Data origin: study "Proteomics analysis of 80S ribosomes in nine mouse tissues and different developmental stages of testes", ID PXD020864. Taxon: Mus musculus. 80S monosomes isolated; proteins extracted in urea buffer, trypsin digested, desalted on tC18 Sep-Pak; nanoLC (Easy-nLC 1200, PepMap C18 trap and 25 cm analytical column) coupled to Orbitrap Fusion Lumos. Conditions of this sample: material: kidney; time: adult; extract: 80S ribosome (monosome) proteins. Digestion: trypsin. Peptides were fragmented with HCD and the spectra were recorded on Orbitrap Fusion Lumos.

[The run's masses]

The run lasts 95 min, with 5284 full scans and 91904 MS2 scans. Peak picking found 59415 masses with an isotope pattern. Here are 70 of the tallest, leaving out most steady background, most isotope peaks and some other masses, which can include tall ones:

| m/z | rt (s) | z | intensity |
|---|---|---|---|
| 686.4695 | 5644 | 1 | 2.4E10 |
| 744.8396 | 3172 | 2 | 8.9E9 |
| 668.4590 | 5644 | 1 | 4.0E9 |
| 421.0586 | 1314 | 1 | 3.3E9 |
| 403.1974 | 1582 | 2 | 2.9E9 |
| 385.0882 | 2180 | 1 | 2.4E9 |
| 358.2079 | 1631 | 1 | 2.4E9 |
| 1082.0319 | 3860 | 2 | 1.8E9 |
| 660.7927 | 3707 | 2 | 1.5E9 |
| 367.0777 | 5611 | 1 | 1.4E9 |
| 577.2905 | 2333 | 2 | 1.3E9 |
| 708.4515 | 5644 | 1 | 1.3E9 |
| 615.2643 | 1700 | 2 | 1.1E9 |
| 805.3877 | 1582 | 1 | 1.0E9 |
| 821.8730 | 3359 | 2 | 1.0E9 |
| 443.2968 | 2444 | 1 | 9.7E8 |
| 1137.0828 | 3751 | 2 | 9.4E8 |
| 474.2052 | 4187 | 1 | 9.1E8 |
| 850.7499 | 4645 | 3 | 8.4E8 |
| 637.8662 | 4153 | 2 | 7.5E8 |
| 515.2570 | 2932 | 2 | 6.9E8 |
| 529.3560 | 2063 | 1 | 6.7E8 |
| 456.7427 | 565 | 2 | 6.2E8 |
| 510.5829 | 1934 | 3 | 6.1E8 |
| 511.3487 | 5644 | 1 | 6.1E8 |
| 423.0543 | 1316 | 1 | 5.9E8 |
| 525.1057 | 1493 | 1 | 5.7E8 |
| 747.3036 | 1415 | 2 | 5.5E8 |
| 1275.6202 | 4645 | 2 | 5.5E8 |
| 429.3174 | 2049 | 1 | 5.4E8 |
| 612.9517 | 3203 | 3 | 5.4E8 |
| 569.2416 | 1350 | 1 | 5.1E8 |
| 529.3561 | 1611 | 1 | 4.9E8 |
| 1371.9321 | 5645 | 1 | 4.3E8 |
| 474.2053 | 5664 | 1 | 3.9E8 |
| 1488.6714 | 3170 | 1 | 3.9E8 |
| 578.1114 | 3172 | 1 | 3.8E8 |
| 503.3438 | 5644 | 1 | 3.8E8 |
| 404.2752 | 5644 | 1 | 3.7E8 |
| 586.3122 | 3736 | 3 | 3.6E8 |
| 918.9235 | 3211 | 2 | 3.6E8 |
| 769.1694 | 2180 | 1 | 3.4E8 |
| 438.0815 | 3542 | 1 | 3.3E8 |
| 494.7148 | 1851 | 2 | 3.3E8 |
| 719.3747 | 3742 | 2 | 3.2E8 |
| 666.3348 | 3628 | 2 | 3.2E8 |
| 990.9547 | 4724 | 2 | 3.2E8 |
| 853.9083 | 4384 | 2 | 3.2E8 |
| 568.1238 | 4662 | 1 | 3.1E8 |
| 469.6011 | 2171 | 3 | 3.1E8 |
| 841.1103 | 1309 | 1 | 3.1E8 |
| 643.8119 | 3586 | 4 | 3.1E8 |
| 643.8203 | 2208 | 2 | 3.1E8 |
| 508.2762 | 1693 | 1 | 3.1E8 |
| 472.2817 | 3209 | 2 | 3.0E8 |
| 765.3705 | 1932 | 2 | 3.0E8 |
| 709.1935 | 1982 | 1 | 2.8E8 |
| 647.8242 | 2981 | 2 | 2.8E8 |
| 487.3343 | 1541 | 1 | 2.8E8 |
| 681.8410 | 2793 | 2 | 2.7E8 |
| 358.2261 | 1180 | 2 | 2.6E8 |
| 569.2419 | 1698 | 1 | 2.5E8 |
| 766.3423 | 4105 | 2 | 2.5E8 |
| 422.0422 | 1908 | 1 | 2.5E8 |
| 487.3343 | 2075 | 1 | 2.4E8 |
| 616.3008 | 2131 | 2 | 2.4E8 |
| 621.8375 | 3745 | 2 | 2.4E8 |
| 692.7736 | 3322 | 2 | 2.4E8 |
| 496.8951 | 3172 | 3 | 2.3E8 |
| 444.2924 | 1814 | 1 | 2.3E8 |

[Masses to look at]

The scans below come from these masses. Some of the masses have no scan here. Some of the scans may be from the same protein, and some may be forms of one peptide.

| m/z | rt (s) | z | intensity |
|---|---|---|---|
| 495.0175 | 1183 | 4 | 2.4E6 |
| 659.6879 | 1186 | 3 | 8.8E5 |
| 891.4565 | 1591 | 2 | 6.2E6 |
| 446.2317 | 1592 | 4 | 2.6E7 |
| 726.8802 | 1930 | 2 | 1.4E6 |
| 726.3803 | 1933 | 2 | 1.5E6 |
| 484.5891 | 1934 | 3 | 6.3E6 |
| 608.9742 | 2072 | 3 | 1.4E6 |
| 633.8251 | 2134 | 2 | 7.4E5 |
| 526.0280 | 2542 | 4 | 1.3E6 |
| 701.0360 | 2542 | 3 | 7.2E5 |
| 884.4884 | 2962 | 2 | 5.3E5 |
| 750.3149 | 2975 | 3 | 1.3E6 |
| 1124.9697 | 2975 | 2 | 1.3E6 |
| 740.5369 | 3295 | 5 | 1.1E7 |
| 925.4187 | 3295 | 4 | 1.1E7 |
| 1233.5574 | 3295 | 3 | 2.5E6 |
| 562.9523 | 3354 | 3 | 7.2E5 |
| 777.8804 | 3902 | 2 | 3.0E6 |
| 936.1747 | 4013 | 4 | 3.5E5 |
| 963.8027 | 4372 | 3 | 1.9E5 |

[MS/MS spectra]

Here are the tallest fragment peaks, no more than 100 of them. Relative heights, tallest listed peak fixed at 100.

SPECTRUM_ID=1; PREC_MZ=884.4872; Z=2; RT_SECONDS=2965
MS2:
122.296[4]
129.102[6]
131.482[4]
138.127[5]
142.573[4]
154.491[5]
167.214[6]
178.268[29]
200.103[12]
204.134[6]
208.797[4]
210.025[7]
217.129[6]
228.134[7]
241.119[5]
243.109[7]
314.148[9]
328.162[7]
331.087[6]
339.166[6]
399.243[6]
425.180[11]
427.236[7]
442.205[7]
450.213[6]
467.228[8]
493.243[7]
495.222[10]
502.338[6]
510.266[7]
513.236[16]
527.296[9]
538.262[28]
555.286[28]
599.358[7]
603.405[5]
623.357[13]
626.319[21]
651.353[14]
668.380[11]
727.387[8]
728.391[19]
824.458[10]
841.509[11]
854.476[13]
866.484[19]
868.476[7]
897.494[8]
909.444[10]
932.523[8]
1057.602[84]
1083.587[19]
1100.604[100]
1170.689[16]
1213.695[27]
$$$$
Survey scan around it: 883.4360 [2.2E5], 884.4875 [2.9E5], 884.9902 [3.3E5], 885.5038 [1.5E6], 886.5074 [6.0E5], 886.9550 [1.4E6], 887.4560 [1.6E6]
Peak labels: 204.134 (y2), 932.523 (y10), 1100.604 (y12), 1213.695 (y13), 200.103 (b3), 328.162 (b4), 442.205 (b5), 555.286 (b6), 668.380 (b7), 129.102 (y1-18), 599.358 (y6-17), 1083.587 (y12-17), 425.180 (b5-17), 538.262 (b6-17), 651.353 (b7-17), 527.296 (a6), 228.134 (internal-AVG), 314.148 (internal-AQN)
Best hit: GAAQNIIPASTGAAK[+43.0058]AVGK
Confidence in the match: doubtful
Protein: Glyceraldehyde-3-phosphate dehydrogenase (Gapdh, P16858), if the peptide is right

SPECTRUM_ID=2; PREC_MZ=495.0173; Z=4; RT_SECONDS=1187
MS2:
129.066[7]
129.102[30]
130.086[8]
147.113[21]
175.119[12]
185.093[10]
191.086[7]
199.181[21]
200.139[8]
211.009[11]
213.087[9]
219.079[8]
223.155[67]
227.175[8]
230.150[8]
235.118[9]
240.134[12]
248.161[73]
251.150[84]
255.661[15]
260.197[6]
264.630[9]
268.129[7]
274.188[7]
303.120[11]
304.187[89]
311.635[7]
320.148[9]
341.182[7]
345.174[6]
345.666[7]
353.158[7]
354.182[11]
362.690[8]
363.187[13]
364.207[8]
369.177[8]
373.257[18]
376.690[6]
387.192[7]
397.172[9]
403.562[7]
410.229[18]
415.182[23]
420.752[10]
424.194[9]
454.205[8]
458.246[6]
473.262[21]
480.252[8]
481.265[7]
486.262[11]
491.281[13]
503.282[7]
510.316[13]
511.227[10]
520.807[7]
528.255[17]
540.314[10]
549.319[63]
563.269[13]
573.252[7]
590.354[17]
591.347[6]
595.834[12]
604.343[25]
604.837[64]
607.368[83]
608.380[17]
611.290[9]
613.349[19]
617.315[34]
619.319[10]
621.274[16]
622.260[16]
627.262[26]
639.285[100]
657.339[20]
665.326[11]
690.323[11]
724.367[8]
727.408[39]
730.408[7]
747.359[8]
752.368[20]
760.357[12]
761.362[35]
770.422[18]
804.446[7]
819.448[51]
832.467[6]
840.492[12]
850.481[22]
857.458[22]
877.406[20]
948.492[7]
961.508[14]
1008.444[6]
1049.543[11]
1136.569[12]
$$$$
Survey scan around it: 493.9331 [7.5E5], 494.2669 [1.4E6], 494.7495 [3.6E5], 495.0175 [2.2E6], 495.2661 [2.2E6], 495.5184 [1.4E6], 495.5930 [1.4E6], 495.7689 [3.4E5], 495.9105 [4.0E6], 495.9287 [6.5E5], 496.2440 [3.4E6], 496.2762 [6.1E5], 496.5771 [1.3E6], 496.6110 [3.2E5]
Peak labels: 147.113 (y1), 248.161 (y2), 363.187 (y3), 491.281 (y4), 590.354 (y5), 727.408 (y6), 364.207 (y6(2+)), 840.492 (y7), 420.752 (y7(2+)), 520.807 (y9(2+)), 549.319 (y10(2+)), 613.349 (y11(2+)), 353.158 (b3), 454.205 (b4), 511.227 (b5), 639.285 (b6), 320.148 (b6(2+)), 752.368 (b7), 376.690 (b7(2+)), 129.102 (y1-18), 130.086 (y1-17), 230.150 (y2-18), 345.174 (y3-18), 540.314 (y10-18(2+)), 604.343 (y11-18(2+)), 604.837 (y11-17(2+)), 804.446 (y15-17(2+)), 621.274 (b6-18), 622.260 (b6-17), 311.635 (b6-17(2+)), 617.315 (b12-17(2+)), 611.290 (a6), 424.194 (internal-HTGQ)
Best hit: NTHTGQIQGSLIHVKDTK
Confidence in the match: confident
Protein: Acylcarnitine hydrolase (Ces2c, Q91WG0)
Apparently also in the isolation window: HLPSTEPDPHVVR (3+, m/z 495.26): 175.119 (y1), 251.150 (b2), 274.188 (y2), 373.257 (y3), 510.316 (y4), 607.368 (y5), 665.326 (b6), 819.448 (y7), 877.406 (b8), 948.492 (y8), 1049.543 (y9), 1136.569 (y10)

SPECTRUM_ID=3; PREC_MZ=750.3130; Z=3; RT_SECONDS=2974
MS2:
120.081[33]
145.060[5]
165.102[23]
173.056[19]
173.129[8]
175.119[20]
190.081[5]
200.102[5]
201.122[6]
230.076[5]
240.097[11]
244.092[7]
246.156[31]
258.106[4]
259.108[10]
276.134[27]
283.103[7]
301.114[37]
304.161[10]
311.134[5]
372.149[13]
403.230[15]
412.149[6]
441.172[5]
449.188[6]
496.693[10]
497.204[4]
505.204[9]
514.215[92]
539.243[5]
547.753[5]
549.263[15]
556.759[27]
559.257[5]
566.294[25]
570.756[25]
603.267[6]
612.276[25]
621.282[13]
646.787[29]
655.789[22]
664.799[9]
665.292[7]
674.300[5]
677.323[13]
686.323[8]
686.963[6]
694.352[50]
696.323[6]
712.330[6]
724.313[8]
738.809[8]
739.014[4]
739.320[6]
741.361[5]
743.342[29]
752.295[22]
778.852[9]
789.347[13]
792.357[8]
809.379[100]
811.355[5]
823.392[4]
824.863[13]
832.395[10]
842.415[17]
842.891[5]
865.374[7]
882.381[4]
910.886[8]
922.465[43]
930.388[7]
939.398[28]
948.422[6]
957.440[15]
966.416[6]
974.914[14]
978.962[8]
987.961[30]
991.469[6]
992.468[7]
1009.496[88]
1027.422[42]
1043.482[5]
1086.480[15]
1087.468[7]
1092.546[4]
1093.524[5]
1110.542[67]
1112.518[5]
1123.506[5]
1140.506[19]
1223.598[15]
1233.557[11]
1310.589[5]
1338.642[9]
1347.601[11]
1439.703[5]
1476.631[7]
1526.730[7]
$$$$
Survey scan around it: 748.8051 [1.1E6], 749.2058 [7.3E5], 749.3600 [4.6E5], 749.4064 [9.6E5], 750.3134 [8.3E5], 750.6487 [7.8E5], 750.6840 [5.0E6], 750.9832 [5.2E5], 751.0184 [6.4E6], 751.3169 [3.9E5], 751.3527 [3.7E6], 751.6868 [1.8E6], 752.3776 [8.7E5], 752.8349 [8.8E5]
Peak labels: 175.119 (y1), 246.156 (y2), 549.263 (y5), 686.323 (y6), 743.342 (y7), 842.415 (y8), 957.440 (y9), 1086.480 (y10), 1233.557 (y11), 1347.601 (y12), 674.300 (y12(2+)), 1476.631 (y13), 789.347 (y14(2+)), 824.863 (y15(2+)), 882.381 (y16(2+)), 910.886 (y17(2+)), 939.398 (y18(2+)), 974.914 (y19(2+)), 173.056 (b1), 301.114 (b2), 372.149 (b3), 665.292 (y12-18(2+)), 930.388 (y18-18(2+)), 283.103 (b2-18), 412.149 (b4-17), 145.060 (a1), 230.076 (internal-GGD), 244.092 (internal-GDA), 441.172 (internal-HSTD), 120.081 (immonium F)
Best hit: [+43.0058]-EQAGGDATENFEDVGHSTDAR
Confidence in the match: fairly confident
Protein: Cytochrome b5 (Cyb5a, P56395)

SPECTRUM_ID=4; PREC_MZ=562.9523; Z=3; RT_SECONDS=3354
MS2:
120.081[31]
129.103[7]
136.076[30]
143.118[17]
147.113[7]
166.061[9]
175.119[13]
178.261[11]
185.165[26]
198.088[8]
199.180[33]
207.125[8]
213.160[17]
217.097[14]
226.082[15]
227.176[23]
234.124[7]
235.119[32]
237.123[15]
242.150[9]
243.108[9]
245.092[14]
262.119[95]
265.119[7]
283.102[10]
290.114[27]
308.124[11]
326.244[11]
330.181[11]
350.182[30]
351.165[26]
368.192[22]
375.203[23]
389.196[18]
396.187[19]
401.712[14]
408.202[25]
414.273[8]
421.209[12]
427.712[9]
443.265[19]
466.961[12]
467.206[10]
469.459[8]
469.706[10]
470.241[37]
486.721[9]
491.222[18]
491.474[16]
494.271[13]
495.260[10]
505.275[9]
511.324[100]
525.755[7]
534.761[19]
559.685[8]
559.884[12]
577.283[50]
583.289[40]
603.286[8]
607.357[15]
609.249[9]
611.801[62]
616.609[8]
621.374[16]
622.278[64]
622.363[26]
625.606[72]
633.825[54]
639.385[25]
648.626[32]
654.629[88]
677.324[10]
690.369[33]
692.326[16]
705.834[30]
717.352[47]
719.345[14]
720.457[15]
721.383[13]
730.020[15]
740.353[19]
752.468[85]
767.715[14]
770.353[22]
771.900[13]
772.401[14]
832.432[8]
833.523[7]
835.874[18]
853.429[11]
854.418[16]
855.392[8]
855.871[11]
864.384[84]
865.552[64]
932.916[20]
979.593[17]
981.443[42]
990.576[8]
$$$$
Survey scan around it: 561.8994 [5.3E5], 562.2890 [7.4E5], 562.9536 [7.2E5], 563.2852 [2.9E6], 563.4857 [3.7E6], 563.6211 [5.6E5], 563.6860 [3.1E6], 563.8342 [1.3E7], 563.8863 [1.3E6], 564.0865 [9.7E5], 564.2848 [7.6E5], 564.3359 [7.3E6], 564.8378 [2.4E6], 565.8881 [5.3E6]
Peak labels: 147.113 (y1), 505.275 (y4), 717.352 (y6), 854.418 (y7), 427.712 (y7(2+)), 577.283 (y10(2+)), 633.825 (y11(2+)), 690.369 (y12(2+)), 771.900 (y13(2+)), 308.124 (b2), 421.209 (b3), 129.103 (y1-18), 290.114 (b2-18), 136.076 (immonium Y), 772.401 (y13(2+) 13C)
Best hit: [+43.0058]-TYIIGELHPDDRSK
Confidence in the match: tentative
Protein: Cytochrome b5 (Cyb5a, P56395), if the peptide is right

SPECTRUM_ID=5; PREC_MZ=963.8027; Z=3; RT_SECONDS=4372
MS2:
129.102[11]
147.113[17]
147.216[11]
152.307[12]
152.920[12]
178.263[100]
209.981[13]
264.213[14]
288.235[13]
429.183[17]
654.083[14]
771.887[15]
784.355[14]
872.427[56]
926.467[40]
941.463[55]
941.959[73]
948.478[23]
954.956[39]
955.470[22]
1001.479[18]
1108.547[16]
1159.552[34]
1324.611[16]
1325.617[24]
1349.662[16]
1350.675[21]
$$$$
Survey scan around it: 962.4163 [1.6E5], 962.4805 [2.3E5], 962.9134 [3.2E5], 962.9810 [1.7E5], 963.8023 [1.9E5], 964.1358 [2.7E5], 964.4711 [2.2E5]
Peak labels: nothing assigned
Best hit: not identified

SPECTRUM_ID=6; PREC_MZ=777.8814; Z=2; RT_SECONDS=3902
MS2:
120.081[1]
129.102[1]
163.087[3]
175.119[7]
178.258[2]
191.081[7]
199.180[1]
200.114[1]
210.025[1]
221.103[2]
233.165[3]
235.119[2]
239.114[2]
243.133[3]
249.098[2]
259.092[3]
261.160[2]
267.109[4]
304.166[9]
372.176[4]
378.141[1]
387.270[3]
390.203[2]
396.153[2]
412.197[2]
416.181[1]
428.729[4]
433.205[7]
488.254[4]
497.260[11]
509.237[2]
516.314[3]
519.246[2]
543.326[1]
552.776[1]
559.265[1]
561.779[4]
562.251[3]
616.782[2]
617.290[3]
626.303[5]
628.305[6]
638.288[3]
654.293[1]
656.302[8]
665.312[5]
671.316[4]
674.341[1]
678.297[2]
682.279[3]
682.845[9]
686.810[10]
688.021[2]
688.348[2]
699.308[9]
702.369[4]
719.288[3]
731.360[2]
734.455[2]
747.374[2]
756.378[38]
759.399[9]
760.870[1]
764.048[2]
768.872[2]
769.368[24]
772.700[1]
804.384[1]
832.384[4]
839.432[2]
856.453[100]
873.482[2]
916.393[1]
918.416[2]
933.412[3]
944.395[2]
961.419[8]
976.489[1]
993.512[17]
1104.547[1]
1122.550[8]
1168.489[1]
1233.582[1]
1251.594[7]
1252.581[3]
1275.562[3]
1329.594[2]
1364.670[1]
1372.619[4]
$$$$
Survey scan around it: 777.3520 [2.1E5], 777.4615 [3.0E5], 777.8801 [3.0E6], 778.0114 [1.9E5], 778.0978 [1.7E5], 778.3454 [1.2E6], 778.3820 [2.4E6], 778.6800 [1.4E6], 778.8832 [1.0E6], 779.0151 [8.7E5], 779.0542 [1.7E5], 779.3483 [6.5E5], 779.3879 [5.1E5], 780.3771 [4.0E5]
Peak labels: 175.119 (y1), 387.270 (y3), 516.314 (y4), 702.369 (y6), 759.399 (y7), 856.453 (y8), 428.729 (y8(2+)), 993.512 (y9), 497.260 (y9(2+)), 1122.550 (y10), 561.779 (y10(2+)), 1251.594 (y11), 626.303 (y11(2+)), 1364.670 (y12), 682.845 (y12(2+)), 191.081 (b1), 304.166 (b2), 433.205 (b3), 562.251 (b4), 699.308 (b5), 1168.489 (b10), 839.432 (y8-17), 976.489 (y9-17), 488.254 (y9-18(2+)), 1104.547 (y10-18), 552.776 (y10-18(2+)), 1233.582 (y11-18), 617.290 (y11-18(2+)), 163.087 (a1), 671.316 (a5), 768.872 (prec-18(2+)), 769.368 (prec-17(2+)), 235.119 (internal-HP), 239.114 (internal-EH-28), 243.133 (internal-LE), 249.098 (internal-EH-18), 259.092 (internal-EE), 267.109 (internal-EH), 372.176 (internal-LEE), 378.141 (internal-EEH-18), 396.153 (internal-EEH), 509.237 (internal-LEEH), 120.081 (immonium F)
Best hit: [+43.0058]-FLEEHPGGEEVLR
Confidence in the match: fairly confident
Protein: Cytochrome b5 (Cyb5a, P56395)

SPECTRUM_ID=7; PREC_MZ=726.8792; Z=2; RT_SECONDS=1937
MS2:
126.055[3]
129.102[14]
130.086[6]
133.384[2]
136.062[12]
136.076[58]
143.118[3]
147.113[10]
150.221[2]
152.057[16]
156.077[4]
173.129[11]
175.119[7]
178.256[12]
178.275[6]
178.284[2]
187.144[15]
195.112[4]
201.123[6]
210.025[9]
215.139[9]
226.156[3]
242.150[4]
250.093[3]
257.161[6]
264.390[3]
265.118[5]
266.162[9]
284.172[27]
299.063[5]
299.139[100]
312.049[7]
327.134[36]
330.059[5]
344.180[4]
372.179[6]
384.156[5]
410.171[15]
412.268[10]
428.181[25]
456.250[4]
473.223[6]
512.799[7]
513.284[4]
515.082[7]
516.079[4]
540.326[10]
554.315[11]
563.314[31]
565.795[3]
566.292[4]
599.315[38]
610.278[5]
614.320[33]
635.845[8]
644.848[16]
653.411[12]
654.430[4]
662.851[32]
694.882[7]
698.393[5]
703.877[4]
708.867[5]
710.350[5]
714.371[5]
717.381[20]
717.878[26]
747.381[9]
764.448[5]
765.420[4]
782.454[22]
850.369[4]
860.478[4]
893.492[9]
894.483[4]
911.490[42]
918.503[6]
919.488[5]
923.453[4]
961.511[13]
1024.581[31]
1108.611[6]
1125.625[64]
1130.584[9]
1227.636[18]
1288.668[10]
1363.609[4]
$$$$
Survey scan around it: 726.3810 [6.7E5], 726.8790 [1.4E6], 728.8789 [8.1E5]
Peak labels: 147.113 (y1), 284.172 (y2), 412.268 (y3), 540.326 (y4), 653.411 (y5), 782.454 (y6), 911.490 (y7), 456.250 (y7(2+)), 1024.581 (y8), 512.799 (y8(2+)), 1125.625 (y9), 563.314 (y9(2+)), 644.848 (y10(2+)), 327.134 (b2), 428.181 (b3), 129.102 (y1-18), 130.086 (y1-17), 266.162 (y2-18), 764.448 (y6-18), 765.420 (y6-17), 893.492 (y7-18), 1108.611 (y9-17), 554.315 (y9-18(2+)), 635.845 (y10-18(2+)), 410.171 (b3-18), 299.139 (a2), 717.381 (prec-18(2+)), 717.878 (prec-17(2+)), 187.144 (internal-TL-28), 215.139 (internal-TL), 242.150 (internal-IQ), 257.161 (internal-QK), 265.118 (internal-YT), 344.180 (internal-TLE), 372.179 (internal-LEE), 473.223 (internal-TLEE), 136.076 (immonium Y)
Best hit: YYTLEEIQKHK as its M+1 isotope
Confidence in the match: confident
Protein: Cytochrome b5 (Cyb5a, P56395)

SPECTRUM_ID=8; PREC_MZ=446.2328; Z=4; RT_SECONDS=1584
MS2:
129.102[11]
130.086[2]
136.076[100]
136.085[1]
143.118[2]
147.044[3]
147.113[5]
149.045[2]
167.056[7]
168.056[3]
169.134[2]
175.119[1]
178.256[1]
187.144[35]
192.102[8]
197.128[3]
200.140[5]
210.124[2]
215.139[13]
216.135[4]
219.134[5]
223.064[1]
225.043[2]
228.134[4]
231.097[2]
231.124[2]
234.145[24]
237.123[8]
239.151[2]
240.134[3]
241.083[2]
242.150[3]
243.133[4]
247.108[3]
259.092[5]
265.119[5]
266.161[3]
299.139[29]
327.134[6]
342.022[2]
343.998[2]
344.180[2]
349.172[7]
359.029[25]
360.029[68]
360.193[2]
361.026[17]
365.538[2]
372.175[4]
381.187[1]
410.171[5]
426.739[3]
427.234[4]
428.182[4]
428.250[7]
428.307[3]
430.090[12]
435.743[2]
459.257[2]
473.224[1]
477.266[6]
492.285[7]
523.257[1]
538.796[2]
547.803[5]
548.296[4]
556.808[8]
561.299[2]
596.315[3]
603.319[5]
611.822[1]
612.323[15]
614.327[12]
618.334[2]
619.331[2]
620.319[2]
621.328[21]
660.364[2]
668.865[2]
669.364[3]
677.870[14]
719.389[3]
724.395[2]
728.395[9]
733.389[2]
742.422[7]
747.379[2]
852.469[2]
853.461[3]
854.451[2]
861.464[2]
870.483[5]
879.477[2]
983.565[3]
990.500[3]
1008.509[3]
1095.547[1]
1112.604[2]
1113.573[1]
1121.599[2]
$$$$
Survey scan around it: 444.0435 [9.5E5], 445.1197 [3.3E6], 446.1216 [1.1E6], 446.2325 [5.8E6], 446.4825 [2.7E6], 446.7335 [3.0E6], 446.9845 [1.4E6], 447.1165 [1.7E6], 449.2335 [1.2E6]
Peak labels: 147.113 (y1), 234.145 (y2), 349.172 (y3), 477.266 (y4), 614.327 (y5), 742.422 (y6), 870.483 (y7), 435.743 (y7(2+)), 983.565 (y8), 492.285 (y8(2+)), 1112.604 (y9), 556.808 (y9(2+)), 621.328 (y10(2+)), 677.870 (y11(2+)), 728.395 (y12(2+)), 327.134 (b2), 428.182 (b3), 129.102 (y1-18), 130.086 (y1-17), 216.135 (y2-18), 459.257 (y4-18), 596.315 (y5-18), 852.469 (y7-18), 853.461 (y7-17), 426.739 (y7-18(2+)), 427.234 (y7-17(2+)), 547.803 (y9-18(2+)), 548.296 (y9-17(2+)), 612.323 (y10-18(2+)), 668.865 (y11-18(2+)), 669.364 (y11-17(2+)), 719.389 (y12-18(2+)), 410.171 (b3-18), 523.257 (b4-18), 299.139 (a2), 187.144 (internal-TL-28), 197.128 (internal-TL-18), 215.139 (internal-TL), 231.097 (internal-EE-28), 237.123 (internal-YT-28), 241.083 (internal-EE-18), 242.150 (internal-IQ), 243.133 (internal-LE), 247.108 (internal-YT-18), 259.092 (internal-EE), 265.119 (internal-YT), 266.161 (internal-KH), 344.180 (internal-TLE), 372.175 (internal-LEE), 381.187 (internal-HKD), 473.224 (internal-TLEE), 136.076 (immonium Y)
Best hit: YYTLEEIQKHKDSK
Confidence in the match: confident
Protein: Cytochrome b5 (Cyb5a, P56395)

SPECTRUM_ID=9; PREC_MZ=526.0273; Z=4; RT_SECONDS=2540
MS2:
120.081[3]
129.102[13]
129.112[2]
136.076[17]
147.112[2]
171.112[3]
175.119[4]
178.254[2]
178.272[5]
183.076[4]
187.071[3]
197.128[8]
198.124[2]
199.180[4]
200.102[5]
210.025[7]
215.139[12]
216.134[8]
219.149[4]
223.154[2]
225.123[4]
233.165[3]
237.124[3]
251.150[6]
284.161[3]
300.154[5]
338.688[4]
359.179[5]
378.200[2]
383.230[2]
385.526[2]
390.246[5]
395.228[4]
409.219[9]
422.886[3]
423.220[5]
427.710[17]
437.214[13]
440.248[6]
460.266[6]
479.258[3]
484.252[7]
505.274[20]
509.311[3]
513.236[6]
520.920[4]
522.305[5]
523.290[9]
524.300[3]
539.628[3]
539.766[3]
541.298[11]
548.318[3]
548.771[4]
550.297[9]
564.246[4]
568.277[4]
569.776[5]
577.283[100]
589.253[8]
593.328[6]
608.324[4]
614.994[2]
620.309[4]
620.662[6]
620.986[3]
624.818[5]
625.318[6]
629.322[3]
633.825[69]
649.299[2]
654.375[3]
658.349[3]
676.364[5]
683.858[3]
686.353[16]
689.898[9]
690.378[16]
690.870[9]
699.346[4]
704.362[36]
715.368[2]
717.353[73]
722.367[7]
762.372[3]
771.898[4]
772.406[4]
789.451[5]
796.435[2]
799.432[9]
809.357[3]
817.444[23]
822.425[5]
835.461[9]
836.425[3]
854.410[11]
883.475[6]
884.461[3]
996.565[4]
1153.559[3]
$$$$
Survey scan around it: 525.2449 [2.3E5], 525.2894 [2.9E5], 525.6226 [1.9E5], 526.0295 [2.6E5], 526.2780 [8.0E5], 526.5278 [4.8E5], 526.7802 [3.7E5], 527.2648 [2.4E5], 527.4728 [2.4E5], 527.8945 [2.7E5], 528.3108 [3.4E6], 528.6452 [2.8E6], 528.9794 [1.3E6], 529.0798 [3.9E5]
Peak labels: 147.112 (y1), 390.246 (y3), 505.274 (y4), 717.353 (y6), 359.179 (y6(2+)), 854.410 (y7), 427.710 (y7(2+)), 484.252 (y8(2+)), 548.771 (y9(2+)), 1153.559 (y10), 577.283 (y10(2+)), 633.825 (y11(2+)), 422.886 (y11(3+)), 771.898 (y13(2+)), 822.425 (y14(2+)), 722.367 (b6), 835.461 (b7), 129.102 (y1-18), 216.134 (y2-18), 699.346 (y6-18), 539.766 (y9-18(2+)), 568.277 (y10-18(2+)), 624.818 (y11-18(2+)), 625.318 (y11-17(2+)), 225.123 (b2-18), 440.248 (b4-18), 541.298 (b5-18), 704.362 (b6-18), 817.444 (b7-18), 215.139 (a2), 171.112 (internal-IG), 187.071 (internal-GE), 223.154 (internal-LH-28), 251.150 (internal-LH), 300.154 (internal-IGE), 378.200 (internal-TYI), 437.214 (internal-GELH), 129.112 (immonium R), 136.076 (immonium Y), 772.406 (y13(2+) 13C)
Best hit: ELSKTYIIGELHPDDRSK
Confidence in the match: confident
Protein: Cytochrome b5 (Cyb5a, P56395)

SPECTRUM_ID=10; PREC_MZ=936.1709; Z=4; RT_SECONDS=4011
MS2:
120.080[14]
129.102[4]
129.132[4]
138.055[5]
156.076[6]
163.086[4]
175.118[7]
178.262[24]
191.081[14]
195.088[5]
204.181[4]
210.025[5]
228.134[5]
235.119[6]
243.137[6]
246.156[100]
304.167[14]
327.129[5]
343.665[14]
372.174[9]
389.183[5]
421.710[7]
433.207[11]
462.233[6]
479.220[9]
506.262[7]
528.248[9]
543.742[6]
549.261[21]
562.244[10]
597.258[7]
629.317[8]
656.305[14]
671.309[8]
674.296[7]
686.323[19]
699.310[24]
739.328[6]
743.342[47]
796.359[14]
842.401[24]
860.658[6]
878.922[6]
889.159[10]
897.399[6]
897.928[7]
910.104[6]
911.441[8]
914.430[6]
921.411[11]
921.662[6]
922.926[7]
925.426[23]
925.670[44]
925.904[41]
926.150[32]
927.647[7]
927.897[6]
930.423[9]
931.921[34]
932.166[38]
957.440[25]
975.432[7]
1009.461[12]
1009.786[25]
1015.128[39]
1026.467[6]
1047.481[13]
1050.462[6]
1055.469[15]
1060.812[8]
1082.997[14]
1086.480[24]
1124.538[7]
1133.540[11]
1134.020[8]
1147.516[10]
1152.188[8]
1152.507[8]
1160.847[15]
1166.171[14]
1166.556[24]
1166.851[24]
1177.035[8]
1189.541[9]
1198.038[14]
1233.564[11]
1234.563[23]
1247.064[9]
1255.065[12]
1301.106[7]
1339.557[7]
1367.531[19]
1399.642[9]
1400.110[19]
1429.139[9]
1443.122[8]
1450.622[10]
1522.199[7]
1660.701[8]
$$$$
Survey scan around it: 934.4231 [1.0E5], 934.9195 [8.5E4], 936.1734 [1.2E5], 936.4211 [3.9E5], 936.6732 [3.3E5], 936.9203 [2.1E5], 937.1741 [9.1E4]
Relative to scan 3, the neutral mass is about 1492.74 Da heavier. Recurring here: that scan's y5, y6, y7, y8, y9, y10, y11 and y12(2+).
Peak labels: 175.118 (y1), 246.156 (y2), 462.233 (y4), 549.261 (y5), 686.323 (y6), 343.665 (y6(2+)), 743.342 (y7), 372.174 (y7(2+)), 842.401 (y8), 421.710 (y8(2+)), 957.440 (y9), 479.220 (y9(2+)), 1086.480 (y10), 543.742 (y10(2+)), 1233.564 (y11), 674.296 (y12(2+)), 1522.199 (y29(2+)), 1015.128 (y29(3+)), 1060.812 (y30(3+)), 191.081 (b1), 304.167 (b2), 433.207 (b3), 562.244 (b4), 699.310 (b5), 796.359 (b6), 1047.481 (b19(2+)), 1082.997 (b20(2+)), 1133.540 (b21(2+)), 1198.038 (b22(2+)), 1255.065 (b23(2+)), 1450.622 (b26(2+)), 1166.171 (b32(3+)), 1124.538 (b21-18(2+)), 1189.541 (b22-17(2+)), 163.086 (a1), 931.921 (prec-17(4+)), 195.088 (internal-GH), 235.119 (internal-HP), 120.080 (immonium F), 932.166 (prec-17(4+) 13C)
Best hit: [+43.0058]-FLEEHPGGEEVLREQAGGDATENFEDVGHSTDAR
Confidence in the match: fairly confident
Protein: Cytochrome b5 (Cyb5a, P56395)

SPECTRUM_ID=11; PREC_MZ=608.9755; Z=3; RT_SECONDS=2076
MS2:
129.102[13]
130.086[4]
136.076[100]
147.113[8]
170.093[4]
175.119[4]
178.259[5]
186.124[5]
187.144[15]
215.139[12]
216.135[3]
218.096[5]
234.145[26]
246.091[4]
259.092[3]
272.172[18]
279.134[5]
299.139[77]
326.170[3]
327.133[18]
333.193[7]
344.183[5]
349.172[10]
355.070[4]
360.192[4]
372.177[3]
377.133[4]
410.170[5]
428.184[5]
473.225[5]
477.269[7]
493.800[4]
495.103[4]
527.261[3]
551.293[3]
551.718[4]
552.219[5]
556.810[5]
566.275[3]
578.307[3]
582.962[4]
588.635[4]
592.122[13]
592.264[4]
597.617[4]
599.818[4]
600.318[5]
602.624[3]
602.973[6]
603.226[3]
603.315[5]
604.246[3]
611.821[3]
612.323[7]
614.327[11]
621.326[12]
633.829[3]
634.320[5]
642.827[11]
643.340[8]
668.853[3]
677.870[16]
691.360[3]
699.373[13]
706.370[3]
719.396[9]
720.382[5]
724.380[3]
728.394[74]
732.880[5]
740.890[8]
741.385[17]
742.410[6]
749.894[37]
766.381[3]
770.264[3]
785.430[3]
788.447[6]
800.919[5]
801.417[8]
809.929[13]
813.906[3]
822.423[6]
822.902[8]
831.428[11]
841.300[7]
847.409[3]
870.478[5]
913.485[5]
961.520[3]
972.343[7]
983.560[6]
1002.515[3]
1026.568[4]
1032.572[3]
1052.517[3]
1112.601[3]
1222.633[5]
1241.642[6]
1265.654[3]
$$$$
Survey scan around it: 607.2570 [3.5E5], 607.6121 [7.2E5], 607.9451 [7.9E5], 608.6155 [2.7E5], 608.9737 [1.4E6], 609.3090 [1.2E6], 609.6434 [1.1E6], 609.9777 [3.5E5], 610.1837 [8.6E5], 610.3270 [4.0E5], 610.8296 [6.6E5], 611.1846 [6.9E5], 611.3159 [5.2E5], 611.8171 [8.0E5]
Peak labels: nothing assigned
Best hit: unidentified

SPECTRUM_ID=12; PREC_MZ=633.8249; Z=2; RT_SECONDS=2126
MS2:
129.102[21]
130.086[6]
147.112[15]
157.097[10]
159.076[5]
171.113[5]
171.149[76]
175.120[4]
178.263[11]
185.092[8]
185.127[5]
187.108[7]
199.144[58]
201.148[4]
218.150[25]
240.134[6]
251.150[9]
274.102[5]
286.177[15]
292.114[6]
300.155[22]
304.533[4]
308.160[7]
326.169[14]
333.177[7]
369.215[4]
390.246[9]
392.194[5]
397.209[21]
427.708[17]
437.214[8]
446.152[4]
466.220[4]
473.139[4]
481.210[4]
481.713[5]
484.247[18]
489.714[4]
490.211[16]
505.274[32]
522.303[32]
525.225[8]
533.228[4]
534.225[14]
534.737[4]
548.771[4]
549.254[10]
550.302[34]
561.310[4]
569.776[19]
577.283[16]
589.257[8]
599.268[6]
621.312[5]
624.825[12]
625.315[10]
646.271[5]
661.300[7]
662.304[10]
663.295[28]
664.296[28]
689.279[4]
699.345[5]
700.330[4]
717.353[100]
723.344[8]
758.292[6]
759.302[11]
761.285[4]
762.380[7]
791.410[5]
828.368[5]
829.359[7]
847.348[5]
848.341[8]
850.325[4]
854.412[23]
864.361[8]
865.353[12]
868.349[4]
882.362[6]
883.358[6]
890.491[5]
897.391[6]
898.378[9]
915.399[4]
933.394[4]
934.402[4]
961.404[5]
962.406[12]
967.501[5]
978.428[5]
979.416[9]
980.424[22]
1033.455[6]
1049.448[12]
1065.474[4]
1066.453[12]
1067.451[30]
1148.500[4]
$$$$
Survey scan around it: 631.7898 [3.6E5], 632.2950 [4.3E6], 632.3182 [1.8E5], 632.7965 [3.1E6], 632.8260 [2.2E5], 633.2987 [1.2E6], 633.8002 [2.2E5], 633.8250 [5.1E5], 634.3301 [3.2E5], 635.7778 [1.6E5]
Relative to scan 9, the neutral mass is about 834.44 Da lighter. Shared peaks include that scan's y3, y4, y6, y7, y7(2+), y8(2+), y9(2+) and y10(2+).
Peak labels: 147.112 (y1), 390.246 (y3), 505.274 (y4), 717.353 (y6), 854.412 (y7), 427.708 (y7(2+)), 967.501 (y8), 484.247 (y8(2+)), 548.771 (y9(2+)), 577.283 (y10(2+)), 171.113 (b2), 300.155 (b3), 550.302 (b5), 762.380 (b7), 129.102 (y1-18), 130.086 (y1-17), 699.345 (y6-18), 700.330 (y6-17), 522.303 (a5), 624.825 (prec-18(2+)), 625.315 (prec-17(2+)), 437.214 (internal-GELH)
Best hit: IGELHPDDRSK
Confidence in the match: confident
Protein: Cytochrome b5 (Cyb5a, P56395)

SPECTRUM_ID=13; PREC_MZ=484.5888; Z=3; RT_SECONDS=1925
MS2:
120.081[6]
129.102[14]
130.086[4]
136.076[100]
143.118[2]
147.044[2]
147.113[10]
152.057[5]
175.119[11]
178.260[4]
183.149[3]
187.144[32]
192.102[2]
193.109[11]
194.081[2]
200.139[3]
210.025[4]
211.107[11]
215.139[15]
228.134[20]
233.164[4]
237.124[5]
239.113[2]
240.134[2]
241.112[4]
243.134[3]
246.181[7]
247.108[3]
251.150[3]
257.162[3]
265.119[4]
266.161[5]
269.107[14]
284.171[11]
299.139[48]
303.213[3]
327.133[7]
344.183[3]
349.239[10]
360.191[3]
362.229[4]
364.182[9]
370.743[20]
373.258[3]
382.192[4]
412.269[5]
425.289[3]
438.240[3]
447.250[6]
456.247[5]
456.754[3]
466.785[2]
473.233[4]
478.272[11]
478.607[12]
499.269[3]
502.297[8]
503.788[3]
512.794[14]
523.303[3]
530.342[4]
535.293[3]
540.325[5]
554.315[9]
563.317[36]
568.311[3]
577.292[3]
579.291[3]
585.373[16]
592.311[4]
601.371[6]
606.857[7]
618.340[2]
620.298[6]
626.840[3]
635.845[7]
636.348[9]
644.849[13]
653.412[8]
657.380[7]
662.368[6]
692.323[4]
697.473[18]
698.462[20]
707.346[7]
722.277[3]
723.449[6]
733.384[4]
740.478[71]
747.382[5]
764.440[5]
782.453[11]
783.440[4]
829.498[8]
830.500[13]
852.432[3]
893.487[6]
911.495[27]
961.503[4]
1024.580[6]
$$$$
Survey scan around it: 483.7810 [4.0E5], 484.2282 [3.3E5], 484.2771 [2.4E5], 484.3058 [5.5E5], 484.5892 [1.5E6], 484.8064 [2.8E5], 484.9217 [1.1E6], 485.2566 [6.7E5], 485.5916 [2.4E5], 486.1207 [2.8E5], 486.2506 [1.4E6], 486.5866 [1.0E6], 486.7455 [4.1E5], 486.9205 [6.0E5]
Relative to scan 8, this peptide measures about 330.16 Da lighter. The peaks in common include that scan's b2 and y1. Shifted by that mass: scan 8's y5 to 284.171 (y2 here), y6 to 412.269 (y3 here), y7 to 540.325 (y4 here), y8 to 653.412 (y5 here), y9 to 782.453 (y6 here).
Peak labels: 147.113 (y1), 284.171 (y2), 412.269 (y3), 540.325 (y4), 653.412 (y5), 782.453 (y6), 911.495 (y7), 456.247 (y7(2+)), 1024.580 (y8), 512.794 (y8(2+)), 563.317 (y9(2+)), 644.849 (y10(2+)), 327.133 (b2), 129.102 (y1-18), 130.086 (y1-17), 266.161 (y2-18), 523.303 (y4-17), 764.440 (y6-18), 893.487 (y7-18), 447.250 (y7-18(2+)), 503.788 (y8-18(2+)), 554.315 (y9-18(2+)), 635.845 (y10-18(2+)), 299.139 (a2), 344.183 (internal-TLE), 136.076 (immonium Y), 636.348 (y10-18(2+) 13C)
Best hit: YYTLEEIQKHK
Confidence in the match: confident
Protein: Cytochrome b5 (Cyb5a, P56395)

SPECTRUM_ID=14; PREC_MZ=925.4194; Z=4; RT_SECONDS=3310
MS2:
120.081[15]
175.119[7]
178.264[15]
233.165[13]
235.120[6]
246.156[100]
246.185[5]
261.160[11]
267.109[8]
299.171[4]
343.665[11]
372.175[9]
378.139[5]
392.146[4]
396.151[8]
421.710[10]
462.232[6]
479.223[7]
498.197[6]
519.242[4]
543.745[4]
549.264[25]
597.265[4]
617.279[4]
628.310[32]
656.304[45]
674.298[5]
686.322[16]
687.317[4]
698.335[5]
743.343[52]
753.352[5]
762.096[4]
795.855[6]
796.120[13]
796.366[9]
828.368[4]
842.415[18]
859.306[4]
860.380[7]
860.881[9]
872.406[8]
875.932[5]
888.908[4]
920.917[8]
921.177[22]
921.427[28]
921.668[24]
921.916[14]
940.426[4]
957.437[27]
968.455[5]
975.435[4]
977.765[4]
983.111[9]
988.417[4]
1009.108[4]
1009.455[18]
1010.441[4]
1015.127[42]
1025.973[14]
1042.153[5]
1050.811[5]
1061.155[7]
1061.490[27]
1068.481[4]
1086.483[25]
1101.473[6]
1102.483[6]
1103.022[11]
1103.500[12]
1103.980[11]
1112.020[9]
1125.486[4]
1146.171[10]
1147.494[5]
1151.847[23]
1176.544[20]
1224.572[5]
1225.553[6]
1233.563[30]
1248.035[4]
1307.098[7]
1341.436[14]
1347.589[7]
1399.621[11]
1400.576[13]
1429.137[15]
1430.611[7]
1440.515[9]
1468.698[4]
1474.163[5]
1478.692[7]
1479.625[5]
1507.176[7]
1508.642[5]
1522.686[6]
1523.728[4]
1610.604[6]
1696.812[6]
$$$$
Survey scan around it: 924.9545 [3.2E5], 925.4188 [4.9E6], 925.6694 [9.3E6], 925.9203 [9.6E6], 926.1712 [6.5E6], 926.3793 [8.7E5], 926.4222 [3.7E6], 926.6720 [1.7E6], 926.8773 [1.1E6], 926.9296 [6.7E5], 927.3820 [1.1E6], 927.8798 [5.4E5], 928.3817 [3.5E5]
Against scan 10, this peptide measures about 43.01 Da lighter. Recurring here: scan 10's y8(2+), y9, y9(2+), y10, y10(2+), y11, y12(2+) and y29(3+). Shifted by that mass, divided by the ion's charge: that scan's b2 to 261.160, b4 to 519.242, b5 to 656.304, b6 to 753.352, b19(2+) to 1025.973.
Peak labels: 175.119 (y1), 246.156 (y2), 462.232 (y4), 549.264 (y5), 686.322 (y6), 343.665 (y6(2+)), 743.343 (y7), 372.175 (y7(2+)), 842.415 (y8), 421.710 (y8(2+)), 957.437 (y9), 479.223 (y9(2+)), 1086.483 (y10), 543.745 (y10(2+)), 1233.563 (y11), 617.279 (y11(2+)), 1347.589 (y12), 674.298 (y12(2+)), 1015.127 (y29(3+)), 860.380 (y32(4+)), 261.160 (b2), 519.242 (b4), 656.304 (b5), 753.352 (b6), 1125.486 (b10), 875.932 (b15(2+)), 968.455 (b18(2+)), 1025.973 (b19(2+)), 1061.490 (b20(2+)), 1112.020 (b21(2+)), 1176.544 (b22(2+)), 1307.098 (b24(2+)), 1429.137 (b26(2+)), 1507.176 (b28(2+)), 1050.811 (b29(3+)), 1151.847 (b32(3+)), 940.426 (y9-17), 1068.481 (y10-18), 1103.022 (b21-18(2+)), 1103.500 (b21-17(2+)), 233.165 (a2), 628.310 (a5), 920.917 (prec-18(4+)), 921.177 (prec-17(4+)), 235.120 (internal-HP), 267.109 (internal-EH), 378.139 (internal-EEH-18), 392.146 (internal-FED), 396.151 (internal-EEH), 120.081 (immonium F), 921.427 (prec-17(4+) 13C)
Best hit: FLEEHPGGEEVLREQAGGDATENFEDVGHSTDAR
Confidence in the match: confident
Protein: Cytochrome b5 (Cyb5a, P56395)

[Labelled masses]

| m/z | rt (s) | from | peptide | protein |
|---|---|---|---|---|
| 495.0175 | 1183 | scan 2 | NTHTGQIQGSLIHVKDTK | Ces2c |
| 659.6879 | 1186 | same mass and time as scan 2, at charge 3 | NTHTGQIQGSLIHVKDTK | Ces2c |
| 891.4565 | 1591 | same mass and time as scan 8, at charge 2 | YYTLEEIQKHKDSK | Cyb5a |
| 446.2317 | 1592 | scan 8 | YYTLEEIQKHKDSK | Cyb5a |
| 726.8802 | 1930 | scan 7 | YYTLEEIQKHK as its M+1 isotope | Cyb5a |
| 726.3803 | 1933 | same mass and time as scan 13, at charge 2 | YYTLEEIQKHK | Cyb5a |
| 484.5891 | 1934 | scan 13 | YYTLEEIQKHK | Cyb5a |
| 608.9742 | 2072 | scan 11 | unlabelled | - |
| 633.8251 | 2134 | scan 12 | IGELHPDDRSK | Cyb5a |
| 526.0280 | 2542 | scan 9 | ELSKTYIIGELHPDDRSK | Cyb5a |
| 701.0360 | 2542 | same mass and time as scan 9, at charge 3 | ELSKTYIIGELHPDDRSK | Cyb5a |
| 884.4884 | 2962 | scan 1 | GAAQNIIPASTGAAK[+43.0058]AVGK (only a guess) | Gapdh, if the peptide is right |
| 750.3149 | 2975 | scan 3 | [+43.0058]-EQAGGDATENFEDVGHSTDAR | Cyb5a |
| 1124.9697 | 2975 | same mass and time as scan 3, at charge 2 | [+43.0058]-EQAGGDATENFEDVGHSTDAR | Cyb5a |
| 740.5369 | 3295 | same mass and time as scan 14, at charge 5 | FLEEHPGGEEVLREQAGGDATENFEDVGHSTDAR | Cyb5a |
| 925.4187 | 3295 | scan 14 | FLEEHPGGEEVLREQAGGDATENFEDVGHSTDAR | Cyb5a |
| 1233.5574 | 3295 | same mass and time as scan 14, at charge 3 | FLEEHPGGEEVLREQAGGDATENFEDVGHSTDAR | Cyb5a |
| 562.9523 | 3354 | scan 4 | [+43.0058]-TYIIGELHPDDRSK (only a guess) | Cyb5a, if the peptide is right |
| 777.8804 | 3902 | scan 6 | [+43.0058]-FLEEHPGGEEVLR | Cyb5a |
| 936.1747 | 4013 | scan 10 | [+43.0058]-FLEEHPGGEEVLREQAGGDATENFEDVGHSTDAR | Cyb5a |
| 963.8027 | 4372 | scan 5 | unlabelled | - |

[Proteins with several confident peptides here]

- Scans 3, 6, 7, 8, 9, 10, 12, 13 and 14: 7 peptides of Cytochrome b5 (Cyb5a, P56395). These scans cover residues 11-24 and 40-91 of its 134 residues. Scan 4 may belong here too.